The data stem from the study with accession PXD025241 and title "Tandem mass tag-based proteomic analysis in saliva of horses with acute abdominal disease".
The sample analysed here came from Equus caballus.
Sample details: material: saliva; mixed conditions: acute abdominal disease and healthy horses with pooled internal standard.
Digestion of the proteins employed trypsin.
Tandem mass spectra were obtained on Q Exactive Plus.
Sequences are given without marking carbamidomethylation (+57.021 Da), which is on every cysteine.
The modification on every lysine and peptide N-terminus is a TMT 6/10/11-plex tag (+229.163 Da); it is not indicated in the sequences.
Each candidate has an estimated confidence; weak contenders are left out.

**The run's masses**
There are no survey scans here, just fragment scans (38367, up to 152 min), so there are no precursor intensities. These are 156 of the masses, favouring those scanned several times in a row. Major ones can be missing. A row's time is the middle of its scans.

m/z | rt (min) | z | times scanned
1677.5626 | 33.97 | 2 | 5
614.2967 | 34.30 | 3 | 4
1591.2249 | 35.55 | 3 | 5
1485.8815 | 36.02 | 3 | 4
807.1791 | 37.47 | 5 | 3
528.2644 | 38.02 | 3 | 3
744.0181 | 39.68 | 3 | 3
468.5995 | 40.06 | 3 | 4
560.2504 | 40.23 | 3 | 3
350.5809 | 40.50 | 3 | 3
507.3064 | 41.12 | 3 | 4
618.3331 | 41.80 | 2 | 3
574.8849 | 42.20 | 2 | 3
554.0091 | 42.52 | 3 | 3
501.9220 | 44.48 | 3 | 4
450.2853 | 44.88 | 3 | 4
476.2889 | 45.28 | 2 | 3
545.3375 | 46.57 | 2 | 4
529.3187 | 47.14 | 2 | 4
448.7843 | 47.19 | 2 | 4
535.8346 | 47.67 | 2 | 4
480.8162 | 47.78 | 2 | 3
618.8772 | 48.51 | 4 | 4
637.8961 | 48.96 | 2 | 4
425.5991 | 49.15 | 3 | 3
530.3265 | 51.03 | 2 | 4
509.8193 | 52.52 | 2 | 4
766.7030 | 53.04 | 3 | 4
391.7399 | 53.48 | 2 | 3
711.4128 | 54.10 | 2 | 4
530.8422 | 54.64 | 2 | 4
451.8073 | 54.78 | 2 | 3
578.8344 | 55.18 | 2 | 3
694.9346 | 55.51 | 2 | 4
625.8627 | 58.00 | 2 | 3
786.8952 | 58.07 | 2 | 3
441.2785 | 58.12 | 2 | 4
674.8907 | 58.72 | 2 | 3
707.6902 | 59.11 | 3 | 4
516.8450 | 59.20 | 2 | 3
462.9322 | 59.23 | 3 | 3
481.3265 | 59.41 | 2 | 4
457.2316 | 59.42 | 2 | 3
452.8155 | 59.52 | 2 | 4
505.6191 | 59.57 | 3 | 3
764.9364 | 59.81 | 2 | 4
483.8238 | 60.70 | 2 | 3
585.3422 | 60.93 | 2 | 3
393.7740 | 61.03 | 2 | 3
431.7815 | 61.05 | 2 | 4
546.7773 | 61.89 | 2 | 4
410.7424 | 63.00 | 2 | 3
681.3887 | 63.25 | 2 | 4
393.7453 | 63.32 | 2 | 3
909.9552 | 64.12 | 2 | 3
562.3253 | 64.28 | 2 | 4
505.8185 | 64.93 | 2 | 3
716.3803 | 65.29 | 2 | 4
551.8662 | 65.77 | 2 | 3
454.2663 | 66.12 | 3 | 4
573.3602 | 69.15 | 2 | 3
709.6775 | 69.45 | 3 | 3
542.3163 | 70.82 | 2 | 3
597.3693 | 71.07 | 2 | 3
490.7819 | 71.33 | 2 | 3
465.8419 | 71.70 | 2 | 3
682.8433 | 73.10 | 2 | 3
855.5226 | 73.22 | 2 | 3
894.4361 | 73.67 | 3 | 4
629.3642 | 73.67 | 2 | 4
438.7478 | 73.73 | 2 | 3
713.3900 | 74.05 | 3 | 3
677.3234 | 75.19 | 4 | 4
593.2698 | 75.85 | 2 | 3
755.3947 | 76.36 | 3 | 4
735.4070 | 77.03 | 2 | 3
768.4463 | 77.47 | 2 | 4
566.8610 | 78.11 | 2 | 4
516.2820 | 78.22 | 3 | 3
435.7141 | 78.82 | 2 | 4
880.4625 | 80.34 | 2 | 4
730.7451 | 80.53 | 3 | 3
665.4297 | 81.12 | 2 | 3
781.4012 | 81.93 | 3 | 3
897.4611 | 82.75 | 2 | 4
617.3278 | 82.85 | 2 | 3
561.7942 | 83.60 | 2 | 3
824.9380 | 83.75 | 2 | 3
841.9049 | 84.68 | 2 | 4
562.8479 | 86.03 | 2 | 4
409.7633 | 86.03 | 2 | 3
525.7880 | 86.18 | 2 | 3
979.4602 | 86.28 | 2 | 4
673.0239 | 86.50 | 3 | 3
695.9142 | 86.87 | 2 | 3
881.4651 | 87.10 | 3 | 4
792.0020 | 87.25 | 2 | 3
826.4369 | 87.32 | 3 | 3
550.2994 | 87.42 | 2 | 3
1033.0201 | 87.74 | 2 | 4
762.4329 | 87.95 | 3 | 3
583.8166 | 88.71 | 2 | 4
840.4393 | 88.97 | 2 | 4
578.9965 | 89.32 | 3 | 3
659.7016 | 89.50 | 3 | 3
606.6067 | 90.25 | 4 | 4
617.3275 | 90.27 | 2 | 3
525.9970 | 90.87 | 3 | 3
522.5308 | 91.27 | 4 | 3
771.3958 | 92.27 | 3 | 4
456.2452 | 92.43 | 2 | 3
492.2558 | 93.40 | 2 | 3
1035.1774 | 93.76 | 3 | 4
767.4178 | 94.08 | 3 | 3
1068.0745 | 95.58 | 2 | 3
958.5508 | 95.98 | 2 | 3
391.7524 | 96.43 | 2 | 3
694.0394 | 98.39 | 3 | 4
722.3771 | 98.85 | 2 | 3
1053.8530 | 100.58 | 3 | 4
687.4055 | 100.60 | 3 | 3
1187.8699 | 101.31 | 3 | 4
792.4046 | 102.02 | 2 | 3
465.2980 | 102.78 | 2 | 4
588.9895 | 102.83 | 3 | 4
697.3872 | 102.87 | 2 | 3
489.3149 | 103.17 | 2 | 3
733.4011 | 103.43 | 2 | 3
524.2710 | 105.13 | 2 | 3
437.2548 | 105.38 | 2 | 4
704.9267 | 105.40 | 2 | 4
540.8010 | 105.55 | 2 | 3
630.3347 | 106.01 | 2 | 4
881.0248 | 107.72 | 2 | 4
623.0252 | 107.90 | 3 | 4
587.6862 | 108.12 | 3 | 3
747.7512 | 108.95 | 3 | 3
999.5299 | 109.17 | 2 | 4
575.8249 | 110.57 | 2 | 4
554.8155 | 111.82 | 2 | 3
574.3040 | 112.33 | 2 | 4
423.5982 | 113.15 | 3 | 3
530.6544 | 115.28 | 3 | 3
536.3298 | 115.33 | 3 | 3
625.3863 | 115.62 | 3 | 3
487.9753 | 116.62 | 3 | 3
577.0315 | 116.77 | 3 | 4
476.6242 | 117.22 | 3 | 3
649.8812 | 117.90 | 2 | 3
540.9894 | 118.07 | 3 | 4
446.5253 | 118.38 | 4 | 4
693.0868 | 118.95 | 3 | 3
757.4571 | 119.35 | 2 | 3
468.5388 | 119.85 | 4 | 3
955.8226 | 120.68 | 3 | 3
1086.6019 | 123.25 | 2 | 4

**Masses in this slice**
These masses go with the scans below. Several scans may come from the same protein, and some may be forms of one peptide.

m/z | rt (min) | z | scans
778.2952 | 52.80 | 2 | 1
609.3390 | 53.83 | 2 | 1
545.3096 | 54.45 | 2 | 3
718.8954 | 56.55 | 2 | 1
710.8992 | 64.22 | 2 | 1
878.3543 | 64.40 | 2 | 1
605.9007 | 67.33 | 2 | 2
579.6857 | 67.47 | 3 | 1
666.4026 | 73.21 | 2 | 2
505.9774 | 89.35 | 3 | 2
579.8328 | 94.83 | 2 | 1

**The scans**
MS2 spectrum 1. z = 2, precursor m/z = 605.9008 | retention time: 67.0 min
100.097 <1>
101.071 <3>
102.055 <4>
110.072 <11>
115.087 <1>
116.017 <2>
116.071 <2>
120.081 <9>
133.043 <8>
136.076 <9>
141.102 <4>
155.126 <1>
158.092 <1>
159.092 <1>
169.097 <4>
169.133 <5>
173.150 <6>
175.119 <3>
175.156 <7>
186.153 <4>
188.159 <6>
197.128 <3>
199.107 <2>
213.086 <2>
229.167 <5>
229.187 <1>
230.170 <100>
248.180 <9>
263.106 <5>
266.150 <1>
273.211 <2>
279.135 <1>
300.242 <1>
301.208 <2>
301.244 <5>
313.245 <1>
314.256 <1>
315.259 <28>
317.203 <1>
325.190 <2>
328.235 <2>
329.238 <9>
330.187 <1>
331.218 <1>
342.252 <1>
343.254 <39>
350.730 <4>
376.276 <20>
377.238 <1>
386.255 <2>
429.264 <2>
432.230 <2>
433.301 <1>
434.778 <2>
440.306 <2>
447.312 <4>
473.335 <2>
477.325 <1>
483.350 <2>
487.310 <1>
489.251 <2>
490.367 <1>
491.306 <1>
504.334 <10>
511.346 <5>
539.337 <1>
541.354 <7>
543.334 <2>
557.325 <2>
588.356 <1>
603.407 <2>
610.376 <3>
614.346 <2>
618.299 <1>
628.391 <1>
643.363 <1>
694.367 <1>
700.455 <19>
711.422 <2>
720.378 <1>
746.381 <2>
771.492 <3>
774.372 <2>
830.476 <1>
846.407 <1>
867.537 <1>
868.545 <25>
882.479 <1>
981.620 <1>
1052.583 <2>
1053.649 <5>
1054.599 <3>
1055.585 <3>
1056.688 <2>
Peptide call: LPAPVQK [0.98]
Source protein: Ig-like domain-containing protein (H9GZT5)
Fragment matches:
ion	m/z
y1	376.276
y2	504.334
y3	603.407
y4	700.455
y4(2+)	350.730
y5	771.492
y5(2+)	386.255
y6	868.545
y6(2+)	434.778
b1	343.254
b2	440.306
b3	511.346
y2-17	487.310
a1	315.259
a3	483.350
internal-PAP	266.150
immonium Q	101.071
tag ion	230.170

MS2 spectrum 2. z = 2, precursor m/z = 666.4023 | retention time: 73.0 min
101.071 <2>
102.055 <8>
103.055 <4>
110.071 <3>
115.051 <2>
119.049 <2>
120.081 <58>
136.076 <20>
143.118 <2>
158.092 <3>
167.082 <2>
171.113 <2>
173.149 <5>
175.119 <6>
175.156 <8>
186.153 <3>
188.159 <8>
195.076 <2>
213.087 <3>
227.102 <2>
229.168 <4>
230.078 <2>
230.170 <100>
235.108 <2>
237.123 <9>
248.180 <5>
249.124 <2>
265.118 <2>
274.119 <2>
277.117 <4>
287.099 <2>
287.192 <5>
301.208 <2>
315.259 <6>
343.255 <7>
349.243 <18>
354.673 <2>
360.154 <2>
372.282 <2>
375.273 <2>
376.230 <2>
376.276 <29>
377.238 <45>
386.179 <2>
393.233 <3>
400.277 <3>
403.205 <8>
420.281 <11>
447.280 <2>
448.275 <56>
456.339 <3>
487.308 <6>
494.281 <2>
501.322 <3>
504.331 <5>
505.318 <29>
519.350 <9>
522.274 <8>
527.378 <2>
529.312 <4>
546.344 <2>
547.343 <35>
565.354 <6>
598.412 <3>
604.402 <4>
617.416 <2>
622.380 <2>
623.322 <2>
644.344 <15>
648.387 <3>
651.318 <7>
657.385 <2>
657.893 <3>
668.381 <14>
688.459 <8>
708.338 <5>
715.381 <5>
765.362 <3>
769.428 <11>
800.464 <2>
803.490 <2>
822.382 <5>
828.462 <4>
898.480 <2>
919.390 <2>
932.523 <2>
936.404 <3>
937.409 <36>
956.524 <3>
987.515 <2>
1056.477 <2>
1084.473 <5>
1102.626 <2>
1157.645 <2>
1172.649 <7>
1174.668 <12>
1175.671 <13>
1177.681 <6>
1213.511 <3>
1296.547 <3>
Peptide call: GLEDALQK [0.90]
Source protein: IF rod domain-containing protein (F7D281)
Fragment matches:
ion	m/z
y1	376.276
y2	504.331
y3	617.416
y4	688.459
y5	803.490
y6	932.523
b1	287.192
b2	400.277
b3	529.312
b4	644.344
b5	715.381
b6	828.462
b7	956.524
y2-17	487.308
y5-18(2+)	393.233
a2	372.282
a3	501.322
p-18(2+)	657.385
p-17(2+)	657.893
immonium Q	101.071
immonium E	102.055
tag ion	230.170

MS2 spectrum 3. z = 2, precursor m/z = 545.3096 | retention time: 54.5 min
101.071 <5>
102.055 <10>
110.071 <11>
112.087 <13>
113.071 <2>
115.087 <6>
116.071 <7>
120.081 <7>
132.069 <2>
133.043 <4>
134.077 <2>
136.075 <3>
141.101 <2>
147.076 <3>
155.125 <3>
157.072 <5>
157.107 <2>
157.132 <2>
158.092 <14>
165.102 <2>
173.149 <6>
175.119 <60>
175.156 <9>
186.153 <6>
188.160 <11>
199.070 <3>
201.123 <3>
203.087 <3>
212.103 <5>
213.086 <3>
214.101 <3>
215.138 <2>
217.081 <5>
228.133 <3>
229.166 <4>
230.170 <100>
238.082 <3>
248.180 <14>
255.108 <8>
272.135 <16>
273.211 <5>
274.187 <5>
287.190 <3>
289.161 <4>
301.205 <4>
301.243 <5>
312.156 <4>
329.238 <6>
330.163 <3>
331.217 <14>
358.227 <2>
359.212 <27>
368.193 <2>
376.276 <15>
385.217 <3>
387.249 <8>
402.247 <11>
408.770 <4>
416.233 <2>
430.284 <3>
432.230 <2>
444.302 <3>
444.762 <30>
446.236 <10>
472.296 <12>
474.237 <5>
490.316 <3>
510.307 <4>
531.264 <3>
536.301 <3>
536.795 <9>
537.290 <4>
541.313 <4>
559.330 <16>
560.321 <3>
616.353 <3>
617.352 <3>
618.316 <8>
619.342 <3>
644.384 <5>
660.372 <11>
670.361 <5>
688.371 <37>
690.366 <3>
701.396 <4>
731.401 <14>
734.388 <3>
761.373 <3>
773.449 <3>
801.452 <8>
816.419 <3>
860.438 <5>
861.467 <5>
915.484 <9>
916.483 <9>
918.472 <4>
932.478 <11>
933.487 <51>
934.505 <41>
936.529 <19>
Peptide call: EISELNR [0.50] or EISEINR [0.50]
Source protein: IF rod domain-containing protein (F7D281)
Fragment matches (first sequence):
ion	m/z
y1	175.119
y2	289.161
y3	402.247
y5	618.316
y6	731.401
b1	359.212
b2	472.296
b3	559.330
b4	688.371
b5	801.452
b6	915.484
y1-18	157.107
y1-17	158.092
y2-17	272.135
y3-17	385.217
b3-18	541.313
b4-18	670.361
a1	331.217
a2	444.302
a4	660.372
p-18(2+)	536.301
p-17(2+)	536.795
internal-ISE-18	312.156
internal-ISE	330.163
immonium E	102.055
immonium R-17	112.087
tag ion	230.170
b6 isotope	916.483

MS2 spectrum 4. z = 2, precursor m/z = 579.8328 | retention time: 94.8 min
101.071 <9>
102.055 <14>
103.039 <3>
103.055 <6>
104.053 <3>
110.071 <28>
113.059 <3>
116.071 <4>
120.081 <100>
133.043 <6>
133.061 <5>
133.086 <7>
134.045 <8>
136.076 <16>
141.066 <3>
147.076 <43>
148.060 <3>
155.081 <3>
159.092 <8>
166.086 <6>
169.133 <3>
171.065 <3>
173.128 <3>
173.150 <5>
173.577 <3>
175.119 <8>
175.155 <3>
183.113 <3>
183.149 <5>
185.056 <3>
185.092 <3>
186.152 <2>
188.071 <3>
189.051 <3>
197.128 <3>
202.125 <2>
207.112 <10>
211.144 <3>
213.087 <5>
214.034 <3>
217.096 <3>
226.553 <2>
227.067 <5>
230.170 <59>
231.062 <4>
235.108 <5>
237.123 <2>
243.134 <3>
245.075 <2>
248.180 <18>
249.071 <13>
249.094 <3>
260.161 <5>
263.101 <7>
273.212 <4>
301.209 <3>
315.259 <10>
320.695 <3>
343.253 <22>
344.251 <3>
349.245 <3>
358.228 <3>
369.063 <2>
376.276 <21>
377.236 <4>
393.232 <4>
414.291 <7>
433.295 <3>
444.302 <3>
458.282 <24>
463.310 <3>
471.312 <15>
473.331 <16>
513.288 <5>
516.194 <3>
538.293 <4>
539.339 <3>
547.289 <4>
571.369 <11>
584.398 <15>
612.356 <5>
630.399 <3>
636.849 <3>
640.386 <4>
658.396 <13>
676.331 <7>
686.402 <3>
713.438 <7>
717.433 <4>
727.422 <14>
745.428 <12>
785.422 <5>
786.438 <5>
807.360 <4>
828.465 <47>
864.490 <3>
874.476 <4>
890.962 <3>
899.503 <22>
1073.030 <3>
Peptide call: LAGLEDALQ [0.99]
Source protein: IF rod domain-containing protein (F7D281)
Fragment matches:
ion	m/z
y1	147.076
y2	260.161
b1	343.253
b2	414.291
b3	471.312
b4	584.398
b5	713.438
b6	828.465
b7	899.503
y2-17	243.134
a1	315.259
immonium Q	101.071
immonium E	102.055
tag ion	230.170

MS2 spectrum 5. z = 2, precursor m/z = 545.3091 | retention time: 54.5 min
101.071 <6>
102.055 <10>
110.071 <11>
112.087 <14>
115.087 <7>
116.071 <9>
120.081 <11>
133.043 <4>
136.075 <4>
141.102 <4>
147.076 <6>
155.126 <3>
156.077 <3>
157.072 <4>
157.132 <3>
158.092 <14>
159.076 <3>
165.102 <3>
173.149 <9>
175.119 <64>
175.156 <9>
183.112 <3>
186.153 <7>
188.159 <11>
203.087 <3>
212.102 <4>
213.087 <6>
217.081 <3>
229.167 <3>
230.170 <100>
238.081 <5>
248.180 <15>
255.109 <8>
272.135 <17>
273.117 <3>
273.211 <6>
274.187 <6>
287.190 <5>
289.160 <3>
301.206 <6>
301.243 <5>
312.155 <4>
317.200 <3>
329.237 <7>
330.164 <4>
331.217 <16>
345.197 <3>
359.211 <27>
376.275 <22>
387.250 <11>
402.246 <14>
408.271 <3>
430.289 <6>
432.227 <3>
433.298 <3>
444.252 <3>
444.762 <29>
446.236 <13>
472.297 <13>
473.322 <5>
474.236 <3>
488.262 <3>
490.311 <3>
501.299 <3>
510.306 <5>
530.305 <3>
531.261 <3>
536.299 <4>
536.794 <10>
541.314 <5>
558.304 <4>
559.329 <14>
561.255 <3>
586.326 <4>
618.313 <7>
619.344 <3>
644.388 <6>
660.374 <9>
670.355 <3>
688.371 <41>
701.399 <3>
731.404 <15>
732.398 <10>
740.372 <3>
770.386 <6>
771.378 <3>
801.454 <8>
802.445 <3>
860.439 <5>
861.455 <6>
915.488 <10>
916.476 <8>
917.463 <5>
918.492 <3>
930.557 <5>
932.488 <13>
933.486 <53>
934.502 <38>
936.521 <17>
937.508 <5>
Peptide call: EISELNR [0.50] or EISEINR [0.50]
Source protein: IF rod domain-containing protein (F7D281)
Fragment matches (first sequence):
ion	m/z
y1	175.119
y2	289.160
y3	402.246
y5	618.313
y6	731.404
b1	359.211
b2	472.297
b3	559.329
b4	688.371
b5	801.454
b6	915.488
y1-17	158.092
y2-17	272.135
b3-18	541.314
b4-18	670.355
a1	331.217
a4	660.374
p-18(2+)	536.299
p-17(2+)	536.794
internal-ISE-18	312.155
internal-ISE	330.164
immonium E	102.055
immonium R-17	112.087
tag ion	230.170

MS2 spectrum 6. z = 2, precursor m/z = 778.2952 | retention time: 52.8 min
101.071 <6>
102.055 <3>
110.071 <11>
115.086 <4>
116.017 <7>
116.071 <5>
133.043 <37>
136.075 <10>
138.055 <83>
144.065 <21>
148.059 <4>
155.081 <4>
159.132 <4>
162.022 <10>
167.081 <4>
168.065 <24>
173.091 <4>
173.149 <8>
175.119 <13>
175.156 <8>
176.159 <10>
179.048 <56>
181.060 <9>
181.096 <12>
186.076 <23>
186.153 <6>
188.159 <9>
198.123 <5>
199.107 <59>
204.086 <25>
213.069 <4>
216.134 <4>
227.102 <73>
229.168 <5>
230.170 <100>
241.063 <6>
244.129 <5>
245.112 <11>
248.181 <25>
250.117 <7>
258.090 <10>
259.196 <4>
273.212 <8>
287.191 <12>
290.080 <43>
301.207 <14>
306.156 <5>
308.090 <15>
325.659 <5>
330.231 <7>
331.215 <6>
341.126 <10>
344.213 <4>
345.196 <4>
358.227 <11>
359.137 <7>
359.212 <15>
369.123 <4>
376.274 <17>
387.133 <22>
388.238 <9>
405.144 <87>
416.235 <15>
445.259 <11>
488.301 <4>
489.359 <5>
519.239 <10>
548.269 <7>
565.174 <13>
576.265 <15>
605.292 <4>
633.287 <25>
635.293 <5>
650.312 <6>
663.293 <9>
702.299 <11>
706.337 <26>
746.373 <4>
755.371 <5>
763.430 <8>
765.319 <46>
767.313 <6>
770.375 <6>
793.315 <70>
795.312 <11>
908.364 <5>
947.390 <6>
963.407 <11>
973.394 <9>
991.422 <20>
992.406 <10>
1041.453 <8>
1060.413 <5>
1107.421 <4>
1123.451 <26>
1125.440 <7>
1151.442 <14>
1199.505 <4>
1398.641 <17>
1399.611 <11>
Peptide call: ECGGCPTCPEC [0.99]
Source protein: Ig-like domain-containing protein (H9GZT5)
Fragment matches:
ion	m/z
y1	179.048
y2	308.090
y3	405.144
y4	565.174
b1	359.212
b2	519.239
b3	576.265
b4	633.287
b5	793.315
b7	991.422
b8	1151.442
y2-18	290.080
y3-18	387.133
a1	331.215
a3	548.269
a4	605.292
a5	765.319
a8	1123.451
internal-CPT-18	341.126
internal-CPT	359.137
immonium E	102.055
immonium C(cam)	133.043
tag ion	230.170

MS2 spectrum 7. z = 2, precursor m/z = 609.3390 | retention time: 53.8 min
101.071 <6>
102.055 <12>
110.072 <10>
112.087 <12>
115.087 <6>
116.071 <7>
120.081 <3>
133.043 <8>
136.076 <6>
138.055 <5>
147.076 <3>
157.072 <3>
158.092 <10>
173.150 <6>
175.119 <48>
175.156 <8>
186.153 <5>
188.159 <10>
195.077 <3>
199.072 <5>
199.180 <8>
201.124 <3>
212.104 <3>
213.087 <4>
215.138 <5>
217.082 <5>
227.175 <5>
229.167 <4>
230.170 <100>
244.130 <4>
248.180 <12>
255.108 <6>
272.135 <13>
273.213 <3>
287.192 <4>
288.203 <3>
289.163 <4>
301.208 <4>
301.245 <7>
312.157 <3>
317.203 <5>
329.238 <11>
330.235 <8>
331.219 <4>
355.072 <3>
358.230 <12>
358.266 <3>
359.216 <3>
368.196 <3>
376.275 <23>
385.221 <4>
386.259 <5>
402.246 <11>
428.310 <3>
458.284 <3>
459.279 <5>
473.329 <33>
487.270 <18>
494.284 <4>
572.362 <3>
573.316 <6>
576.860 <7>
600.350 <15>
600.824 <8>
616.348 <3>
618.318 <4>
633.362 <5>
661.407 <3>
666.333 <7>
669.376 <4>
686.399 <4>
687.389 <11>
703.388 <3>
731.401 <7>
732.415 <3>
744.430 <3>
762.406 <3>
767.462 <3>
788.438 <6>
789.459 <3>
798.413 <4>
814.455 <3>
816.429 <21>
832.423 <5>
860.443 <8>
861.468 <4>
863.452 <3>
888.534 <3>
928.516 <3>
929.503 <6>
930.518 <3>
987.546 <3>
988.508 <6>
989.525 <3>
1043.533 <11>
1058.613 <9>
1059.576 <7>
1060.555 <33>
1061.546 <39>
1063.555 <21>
Peptide call: QEISEINR [0.99]
Source protein: IF rod domain-containing protein (F7D281)
Fragment matches:
ion	m/z
y1	175.119
y2	289.163
y3	402.246
y5	618.318
y6	731.401
y7	860.443
b1	358.230
b2	487.270
b3	600.350
b4	687.389
b5	816.429
b6	929.503
y1-17	158.092
y2-17	272.135
y3-17	385.221
b4-18	669.376
b5-18	798.413
a1	330.235
a2	459.279
a3	572.362
a5	788.438
p-17(2+)	600.824
immonium Q	101.071
immonium E	102.055
immonium R-17	112.087
tag ion	230.170

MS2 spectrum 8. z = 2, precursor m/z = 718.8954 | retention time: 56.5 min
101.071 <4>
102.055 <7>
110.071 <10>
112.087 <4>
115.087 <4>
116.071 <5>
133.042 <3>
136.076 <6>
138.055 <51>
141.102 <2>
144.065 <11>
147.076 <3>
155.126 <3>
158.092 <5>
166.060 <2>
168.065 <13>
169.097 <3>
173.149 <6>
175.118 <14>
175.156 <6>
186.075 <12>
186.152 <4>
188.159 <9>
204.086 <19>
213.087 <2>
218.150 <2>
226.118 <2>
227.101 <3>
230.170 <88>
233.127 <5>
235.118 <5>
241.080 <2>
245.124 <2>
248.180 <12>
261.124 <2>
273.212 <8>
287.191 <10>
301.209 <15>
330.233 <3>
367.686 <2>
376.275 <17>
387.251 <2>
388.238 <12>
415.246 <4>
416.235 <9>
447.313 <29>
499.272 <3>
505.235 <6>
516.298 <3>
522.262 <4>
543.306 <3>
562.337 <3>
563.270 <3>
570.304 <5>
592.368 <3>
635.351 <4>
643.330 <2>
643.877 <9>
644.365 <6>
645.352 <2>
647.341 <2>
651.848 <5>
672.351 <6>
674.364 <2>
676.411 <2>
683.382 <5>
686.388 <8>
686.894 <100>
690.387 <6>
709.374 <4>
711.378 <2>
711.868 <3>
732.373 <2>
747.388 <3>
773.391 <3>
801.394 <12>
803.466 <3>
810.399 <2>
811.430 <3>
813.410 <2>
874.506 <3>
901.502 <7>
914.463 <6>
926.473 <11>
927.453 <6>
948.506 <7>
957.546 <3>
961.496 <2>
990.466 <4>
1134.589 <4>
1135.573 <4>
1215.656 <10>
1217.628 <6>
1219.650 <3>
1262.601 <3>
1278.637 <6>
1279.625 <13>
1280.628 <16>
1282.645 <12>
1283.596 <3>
Peptide call: GEM[Oxidation]ALQDAK [0.85]
Source protein: IF rod domain-containing protein (F7D281)
Fragment matches:
ion	m/z
y1	376.275
y2	447.313
y3	562.337
y4	690.387
y6	874.506
b1	287.191
b2	416.235
b3	563.270
b5	747.388
b7	990.466
b3-64	499.272
b4-64	570.304
b7-64	926.473
a2	388.238
p-64(2+)	686.894
immonium Q	101.071
immonium E	102.055
tag ion	230.170

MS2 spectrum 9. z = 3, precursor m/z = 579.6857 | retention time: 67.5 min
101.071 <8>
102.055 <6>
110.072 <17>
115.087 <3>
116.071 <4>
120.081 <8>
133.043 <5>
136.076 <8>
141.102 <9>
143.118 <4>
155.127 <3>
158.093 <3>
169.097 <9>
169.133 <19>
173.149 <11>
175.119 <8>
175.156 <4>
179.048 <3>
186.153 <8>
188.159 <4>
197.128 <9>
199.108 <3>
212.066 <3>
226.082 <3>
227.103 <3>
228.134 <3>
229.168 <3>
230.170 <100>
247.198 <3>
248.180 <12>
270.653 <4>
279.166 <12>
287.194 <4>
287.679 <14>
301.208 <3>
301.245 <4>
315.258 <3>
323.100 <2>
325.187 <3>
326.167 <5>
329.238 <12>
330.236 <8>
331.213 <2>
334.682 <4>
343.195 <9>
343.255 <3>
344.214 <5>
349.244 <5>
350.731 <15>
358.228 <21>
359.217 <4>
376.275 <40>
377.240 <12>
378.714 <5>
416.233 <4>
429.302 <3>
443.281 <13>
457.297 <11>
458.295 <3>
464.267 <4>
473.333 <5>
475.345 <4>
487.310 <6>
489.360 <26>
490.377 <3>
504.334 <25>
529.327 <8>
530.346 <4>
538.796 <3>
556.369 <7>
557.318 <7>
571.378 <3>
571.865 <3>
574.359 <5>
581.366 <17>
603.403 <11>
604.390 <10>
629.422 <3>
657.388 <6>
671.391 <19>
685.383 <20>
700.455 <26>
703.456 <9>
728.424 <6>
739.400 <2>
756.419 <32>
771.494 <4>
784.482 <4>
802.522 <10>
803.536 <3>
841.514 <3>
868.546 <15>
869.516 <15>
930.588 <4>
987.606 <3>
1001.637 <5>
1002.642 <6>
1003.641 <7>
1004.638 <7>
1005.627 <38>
Compared with scan 1, this peptide measures about 526.25 Da heavier. The peaks in common include that scan's y1, y2, y3, y4, y4(2+), y5 and y6.
Peptide call: VNNQALPAPVQK [0.99]
Source protein: Ig-like domain-containing protein (H9GZT5)
Fragment matches:
ion	m/z
y1	376.275
y2	504.334
y3	603.403
y4	700.455
y4(2+)	350.731
y5	771.494
y6	868.546
b1	329.238
b2	443.281
b3	557.318
b4	685.383
b5	756.419
y2-17	487.310
b5-17	739.400
a1	301.245
a3	529.327
a4	657.388
a5	728.424
internal-PVQ	325.187
immonium Q	101.071
tag ion	230.170

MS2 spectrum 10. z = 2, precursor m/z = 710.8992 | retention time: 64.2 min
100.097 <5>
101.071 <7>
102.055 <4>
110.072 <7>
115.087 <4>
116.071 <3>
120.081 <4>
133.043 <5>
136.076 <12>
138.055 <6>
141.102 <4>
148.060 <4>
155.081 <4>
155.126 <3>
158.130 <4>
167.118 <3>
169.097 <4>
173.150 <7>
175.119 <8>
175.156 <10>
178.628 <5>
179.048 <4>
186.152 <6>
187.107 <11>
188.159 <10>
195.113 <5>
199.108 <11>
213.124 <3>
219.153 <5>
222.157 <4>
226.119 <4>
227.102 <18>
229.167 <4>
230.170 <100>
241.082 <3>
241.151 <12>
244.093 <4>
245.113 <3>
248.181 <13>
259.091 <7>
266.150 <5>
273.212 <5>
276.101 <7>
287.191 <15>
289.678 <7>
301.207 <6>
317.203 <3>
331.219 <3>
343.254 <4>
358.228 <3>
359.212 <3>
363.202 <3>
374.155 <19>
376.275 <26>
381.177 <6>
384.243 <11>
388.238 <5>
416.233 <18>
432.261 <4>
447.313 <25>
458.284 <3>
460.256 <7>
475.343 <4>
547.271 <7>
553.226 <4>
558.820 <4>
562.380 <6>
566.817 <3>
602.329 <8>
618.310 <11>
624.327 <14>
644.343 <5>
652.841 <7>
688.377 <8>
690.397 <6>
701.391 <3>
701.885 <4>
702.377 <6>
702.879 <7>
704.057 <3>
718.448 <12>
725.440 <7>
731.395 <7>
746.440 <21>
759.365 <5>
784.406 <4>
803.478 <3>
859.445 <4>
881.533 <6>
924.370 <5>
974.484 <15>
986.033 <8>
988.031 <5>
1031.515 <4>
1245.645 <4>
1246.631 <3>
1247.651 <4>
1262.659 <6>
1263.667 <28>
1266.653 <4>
Against scan 8, this peptide measures about 15.99 Da lighter. Recurring here: scan 8's b1, b2, y1, y2 and y4. Moved by the same mass: scan 8's b3 to 547.271, b5 to 731.395, b7 to 974.484.
Peptide call: GEMALQDAK [0.90]
Source protein: IF rod domain-containing protein (F7D281)
Fragment matches:
ion	m/z
y1	376.275
y2	447.313
y4	690.397
y5	803.478
b1	287.191
b2	416.233
b3	547.271
b4	618.310
b5	731.395
b6	859.445
b7	974.484
a2	388.238
p-18(2+)	701.885
p-17(2+)	702.377
immonium Q	101.071
immonium E	102.055
tag ion	230.170
p-17(2+) isotope	702.879

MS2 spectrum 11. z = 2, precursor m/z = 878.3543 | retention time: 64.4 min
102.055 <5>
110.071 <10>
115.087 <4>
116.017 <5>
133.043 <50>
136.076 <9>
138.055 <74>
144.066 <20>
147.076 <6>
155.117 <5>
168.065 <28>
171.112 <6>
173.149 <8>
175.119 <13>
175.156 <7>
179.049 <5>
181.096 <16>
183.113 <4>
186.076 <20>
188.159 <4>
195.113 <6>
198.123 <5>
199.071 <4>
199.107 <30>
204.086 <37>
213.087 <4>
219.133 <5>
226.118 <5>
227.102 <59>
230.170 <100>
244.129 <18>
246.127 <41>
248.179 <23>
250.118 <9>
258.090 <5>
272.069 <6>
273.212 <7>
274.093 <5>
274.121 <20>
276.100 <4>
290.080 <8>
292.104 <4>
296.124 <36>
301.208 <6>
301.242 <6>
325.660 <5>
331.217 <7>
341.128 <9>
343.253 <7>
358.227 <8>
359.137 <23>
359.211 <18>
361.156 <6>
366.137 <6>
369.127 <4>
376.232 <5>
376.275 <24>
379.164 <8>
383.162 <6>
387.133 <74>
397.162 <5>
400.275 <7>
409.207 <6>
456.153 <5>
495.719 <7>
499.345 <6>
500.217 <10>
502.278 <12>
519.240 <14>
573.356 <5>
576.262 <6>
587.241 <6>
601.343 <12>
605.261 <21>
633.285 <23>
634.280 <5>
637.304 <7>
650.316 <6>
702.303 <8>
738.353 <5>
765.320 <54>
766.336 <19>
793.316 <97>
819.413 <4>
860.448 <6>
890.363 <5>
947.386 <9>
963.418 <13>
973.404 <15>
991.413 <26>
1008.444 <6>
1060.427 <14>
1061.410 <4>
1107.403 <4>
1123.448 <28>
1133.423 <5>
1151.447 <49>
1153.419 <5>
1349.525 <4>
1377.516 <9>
Against scan 6, the neutral mass is about 200.12 Da heavier. Shared peaks include that scan's b1, b2, b3, b4, b5, b7 and b8. Shifted by that mass: that scan's y1 to 379.164 (y3 here), y3 to 605.261 (y5 here).
Peptide call: ECGGCPTCPECLS [0.99]
Source protein: Ig-like domain-containing protein (H9GZT5)
Fragment matches:
ion	m/z
y2	219.133
y3	379.164
y5	605.261
b1	359.211
b2	519.240
b3	576.262
b4	633.285
b5	793.316
b6	890.363
b7	991.413
b8	1151.447
y3-18	361.156
y5-18	587.241
b7-18	973.404
b8-18	1133.423
a1	331.217
a5	765.320
a7	963.418
a8	1123.448
internal-CPT-18	341.128
internal-CPT	359.137
internal-CPE	387.133
internal-PECL	500.217
immonium E	102.055
immonium C(cam)	133.043
tag ion	230.170

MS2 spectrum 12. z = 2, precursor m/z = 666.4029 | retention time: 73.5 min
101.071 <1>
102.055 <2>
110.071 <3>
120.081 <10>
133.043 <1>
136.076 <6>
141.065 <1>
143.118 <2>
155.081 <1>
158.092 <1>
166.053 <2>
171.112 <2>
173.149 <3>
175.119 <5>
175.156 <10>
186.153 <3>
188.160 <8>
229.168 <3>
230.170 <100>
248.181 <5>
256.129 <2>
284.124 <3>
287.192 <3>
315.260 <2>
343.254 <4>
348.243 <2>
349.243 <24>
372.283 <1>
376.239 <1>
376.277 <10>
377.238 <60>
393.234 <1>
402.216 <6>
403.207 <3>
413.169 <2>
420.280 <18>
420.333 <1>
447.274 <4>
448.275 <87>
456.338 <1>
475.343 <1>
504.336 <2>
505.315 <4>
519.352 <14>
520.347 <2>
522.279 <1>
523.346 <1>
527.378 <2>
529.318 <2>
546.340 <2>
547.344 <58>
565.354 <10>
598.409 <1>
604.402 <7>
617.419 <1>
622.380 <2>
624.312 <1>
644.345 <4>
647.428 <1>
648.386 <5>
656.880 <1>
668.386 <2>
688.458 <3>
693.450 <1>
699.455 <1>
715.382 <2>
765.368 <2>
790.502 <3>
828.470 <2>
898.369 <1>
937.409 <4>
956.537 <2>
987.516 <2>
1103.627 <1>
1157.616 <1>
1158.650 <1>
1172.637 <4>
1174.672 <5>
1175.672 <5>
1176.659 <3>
Same precursor as scan 2. Recurring here: that scan's b4, b5, b6, b7, y1, y2, y3 and y4.
Peptide call: GLEDALQK [0.70]
Source protein: IF rod domain-containing protein (F7D281), if the peptide is right
Fragment matches:
ion	m/z
y1	376.277
y2	504.336
y3	617.419
y4	688.458
b1	287.192
b3	529.318
b4	644.345
b5	715.382
b6	828.470
b7	956.537
a2	372.283
immonium Q	101.071
immonium E	102.055
tag ion	230.170

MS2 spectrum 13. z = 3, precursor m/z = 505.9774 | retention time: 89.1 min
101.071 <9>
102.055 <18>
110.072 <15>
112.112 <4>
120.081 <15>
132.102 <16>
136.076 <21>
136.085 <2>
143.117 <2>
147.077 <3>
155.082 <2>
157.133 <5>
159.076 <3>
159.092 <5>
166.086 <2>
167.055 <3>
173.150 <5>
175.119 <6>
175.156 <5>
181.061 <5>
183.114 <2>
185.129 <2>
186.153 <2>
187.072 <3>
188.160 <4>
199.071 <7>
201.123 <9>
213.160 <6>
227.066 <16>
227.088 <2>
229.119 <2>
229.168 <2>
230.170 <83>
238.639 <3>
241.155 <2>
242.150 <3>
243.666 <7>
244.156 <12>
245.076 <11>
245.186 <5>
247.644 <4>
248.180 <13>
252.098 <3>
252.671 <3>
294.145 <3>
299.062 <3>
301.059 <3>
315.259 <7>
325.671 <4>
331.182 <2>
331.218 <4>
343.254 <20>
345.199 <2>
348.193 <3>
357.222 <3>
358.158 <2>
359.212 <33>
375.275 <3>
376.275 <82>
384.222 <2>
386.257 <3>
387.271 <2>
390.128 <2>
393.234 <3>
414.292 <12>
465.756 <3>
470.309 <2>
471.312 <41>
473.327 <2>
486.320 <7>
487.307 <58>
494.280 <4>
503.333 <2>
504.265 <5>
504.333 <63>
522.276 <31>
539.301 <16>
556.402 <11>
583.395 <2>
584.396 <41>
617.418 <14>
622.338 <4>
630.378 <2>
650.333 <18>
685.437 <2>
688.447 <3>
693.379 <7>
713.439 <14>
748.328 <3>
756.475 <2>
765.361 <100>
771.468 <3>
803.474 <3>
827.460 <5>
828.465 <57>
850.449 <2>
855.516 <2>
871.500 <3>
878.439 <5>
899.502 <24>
Relative to scan 2, the neutral mass is about 184.12 Da heavier. Recurring here: scan 2's y1, y2, y3 and y5. Shifted by that mass: that scan's b1 to 471.312 (b3 here), b2 to 584.396 (b4 here), b3 to 713.439 (b5 here), b4 to 828.465 (b6 here), b5 to 899.502 (b7 here).
Peptide call: LAGLEDALQK [0.99]
Source protein: IF rod domain-containing protein (F7D281)
Fragment matches:
ion	m/z
y1	376.275
y2	504.333
y2(2+)	252.671
y3	617.418
y5	803.474
b1	343.254
b2	414.292
b3	471.312
b4	584.396
b5	713.439
b6	828.465
b7	899.502
y2-18	486.320
y2-17	487.307
y2-17(2+)	244.156
a1	315.259
a4	556.402
internal-AL-28	157.133
internal-DA-28	159.076
internal-AL	185.129
internal-DA	187.072
internal-ED-18	227.066
internal-LQ	242.150
internal-ED	245.076
internal-LED	358.158
immonium Q	101.071
immonium E	102.055
tag ion	230.170

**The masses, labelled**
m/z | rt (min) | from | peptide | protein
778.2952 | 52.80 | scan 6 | ECGGCPTCPEC | Ig-like domain-containing protein (H9GZT5)
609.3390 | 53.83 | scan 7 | QEISEINR | IF rod domain-containing protein (F7D281)
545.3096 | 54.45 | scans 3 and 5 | EISELNR (I or L uncertain) | IF rod domain-containing protein (F7D281)
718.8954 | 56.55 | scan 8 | GEM[Oxidation]ALQDAK | IF rod domain-containing protein (F7D281)
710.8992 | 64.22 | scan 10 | GEMALQDAK | IF rod domain-containing protein (F7D281)
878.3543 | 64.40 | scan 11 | ECGGCPTCPECLS | Ig-like domain-containing protein (H9GZT5)
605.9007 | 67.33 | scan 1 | LPAPVQK | Ig-like domain-containing protein (H9GZT5)
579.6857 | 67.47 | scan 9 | VNNQALPAPVQK | Ig-like domain-containing protein (H9GZT5)
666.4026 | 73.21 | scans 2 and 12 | GLEDALQK | IF rod domain-containing protein (F7D281)
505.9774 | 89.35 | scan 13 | LAGLEDALQK | IF rod domain-containing protein (F7D281)
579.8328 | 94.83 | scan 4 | LAGLEDALQ | IF rod domain-containing protein (F7D281)

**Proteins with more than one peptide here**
- Scans 1, 6, 9 and 11: 4 peptides of Ig-like domain-containing protein (H9GZT5). These scans cover residues 198-210 and 298-309 of its 493 residues.
- Scans 2, 3, 4, 5, 7, 8, 10 and 13: 6 peptides of IF rod domain-containing protein (F7D281). These scans cover residues 400-407, 437-445 and 448-457 of its 595 residues. Scan 12 may belong here too.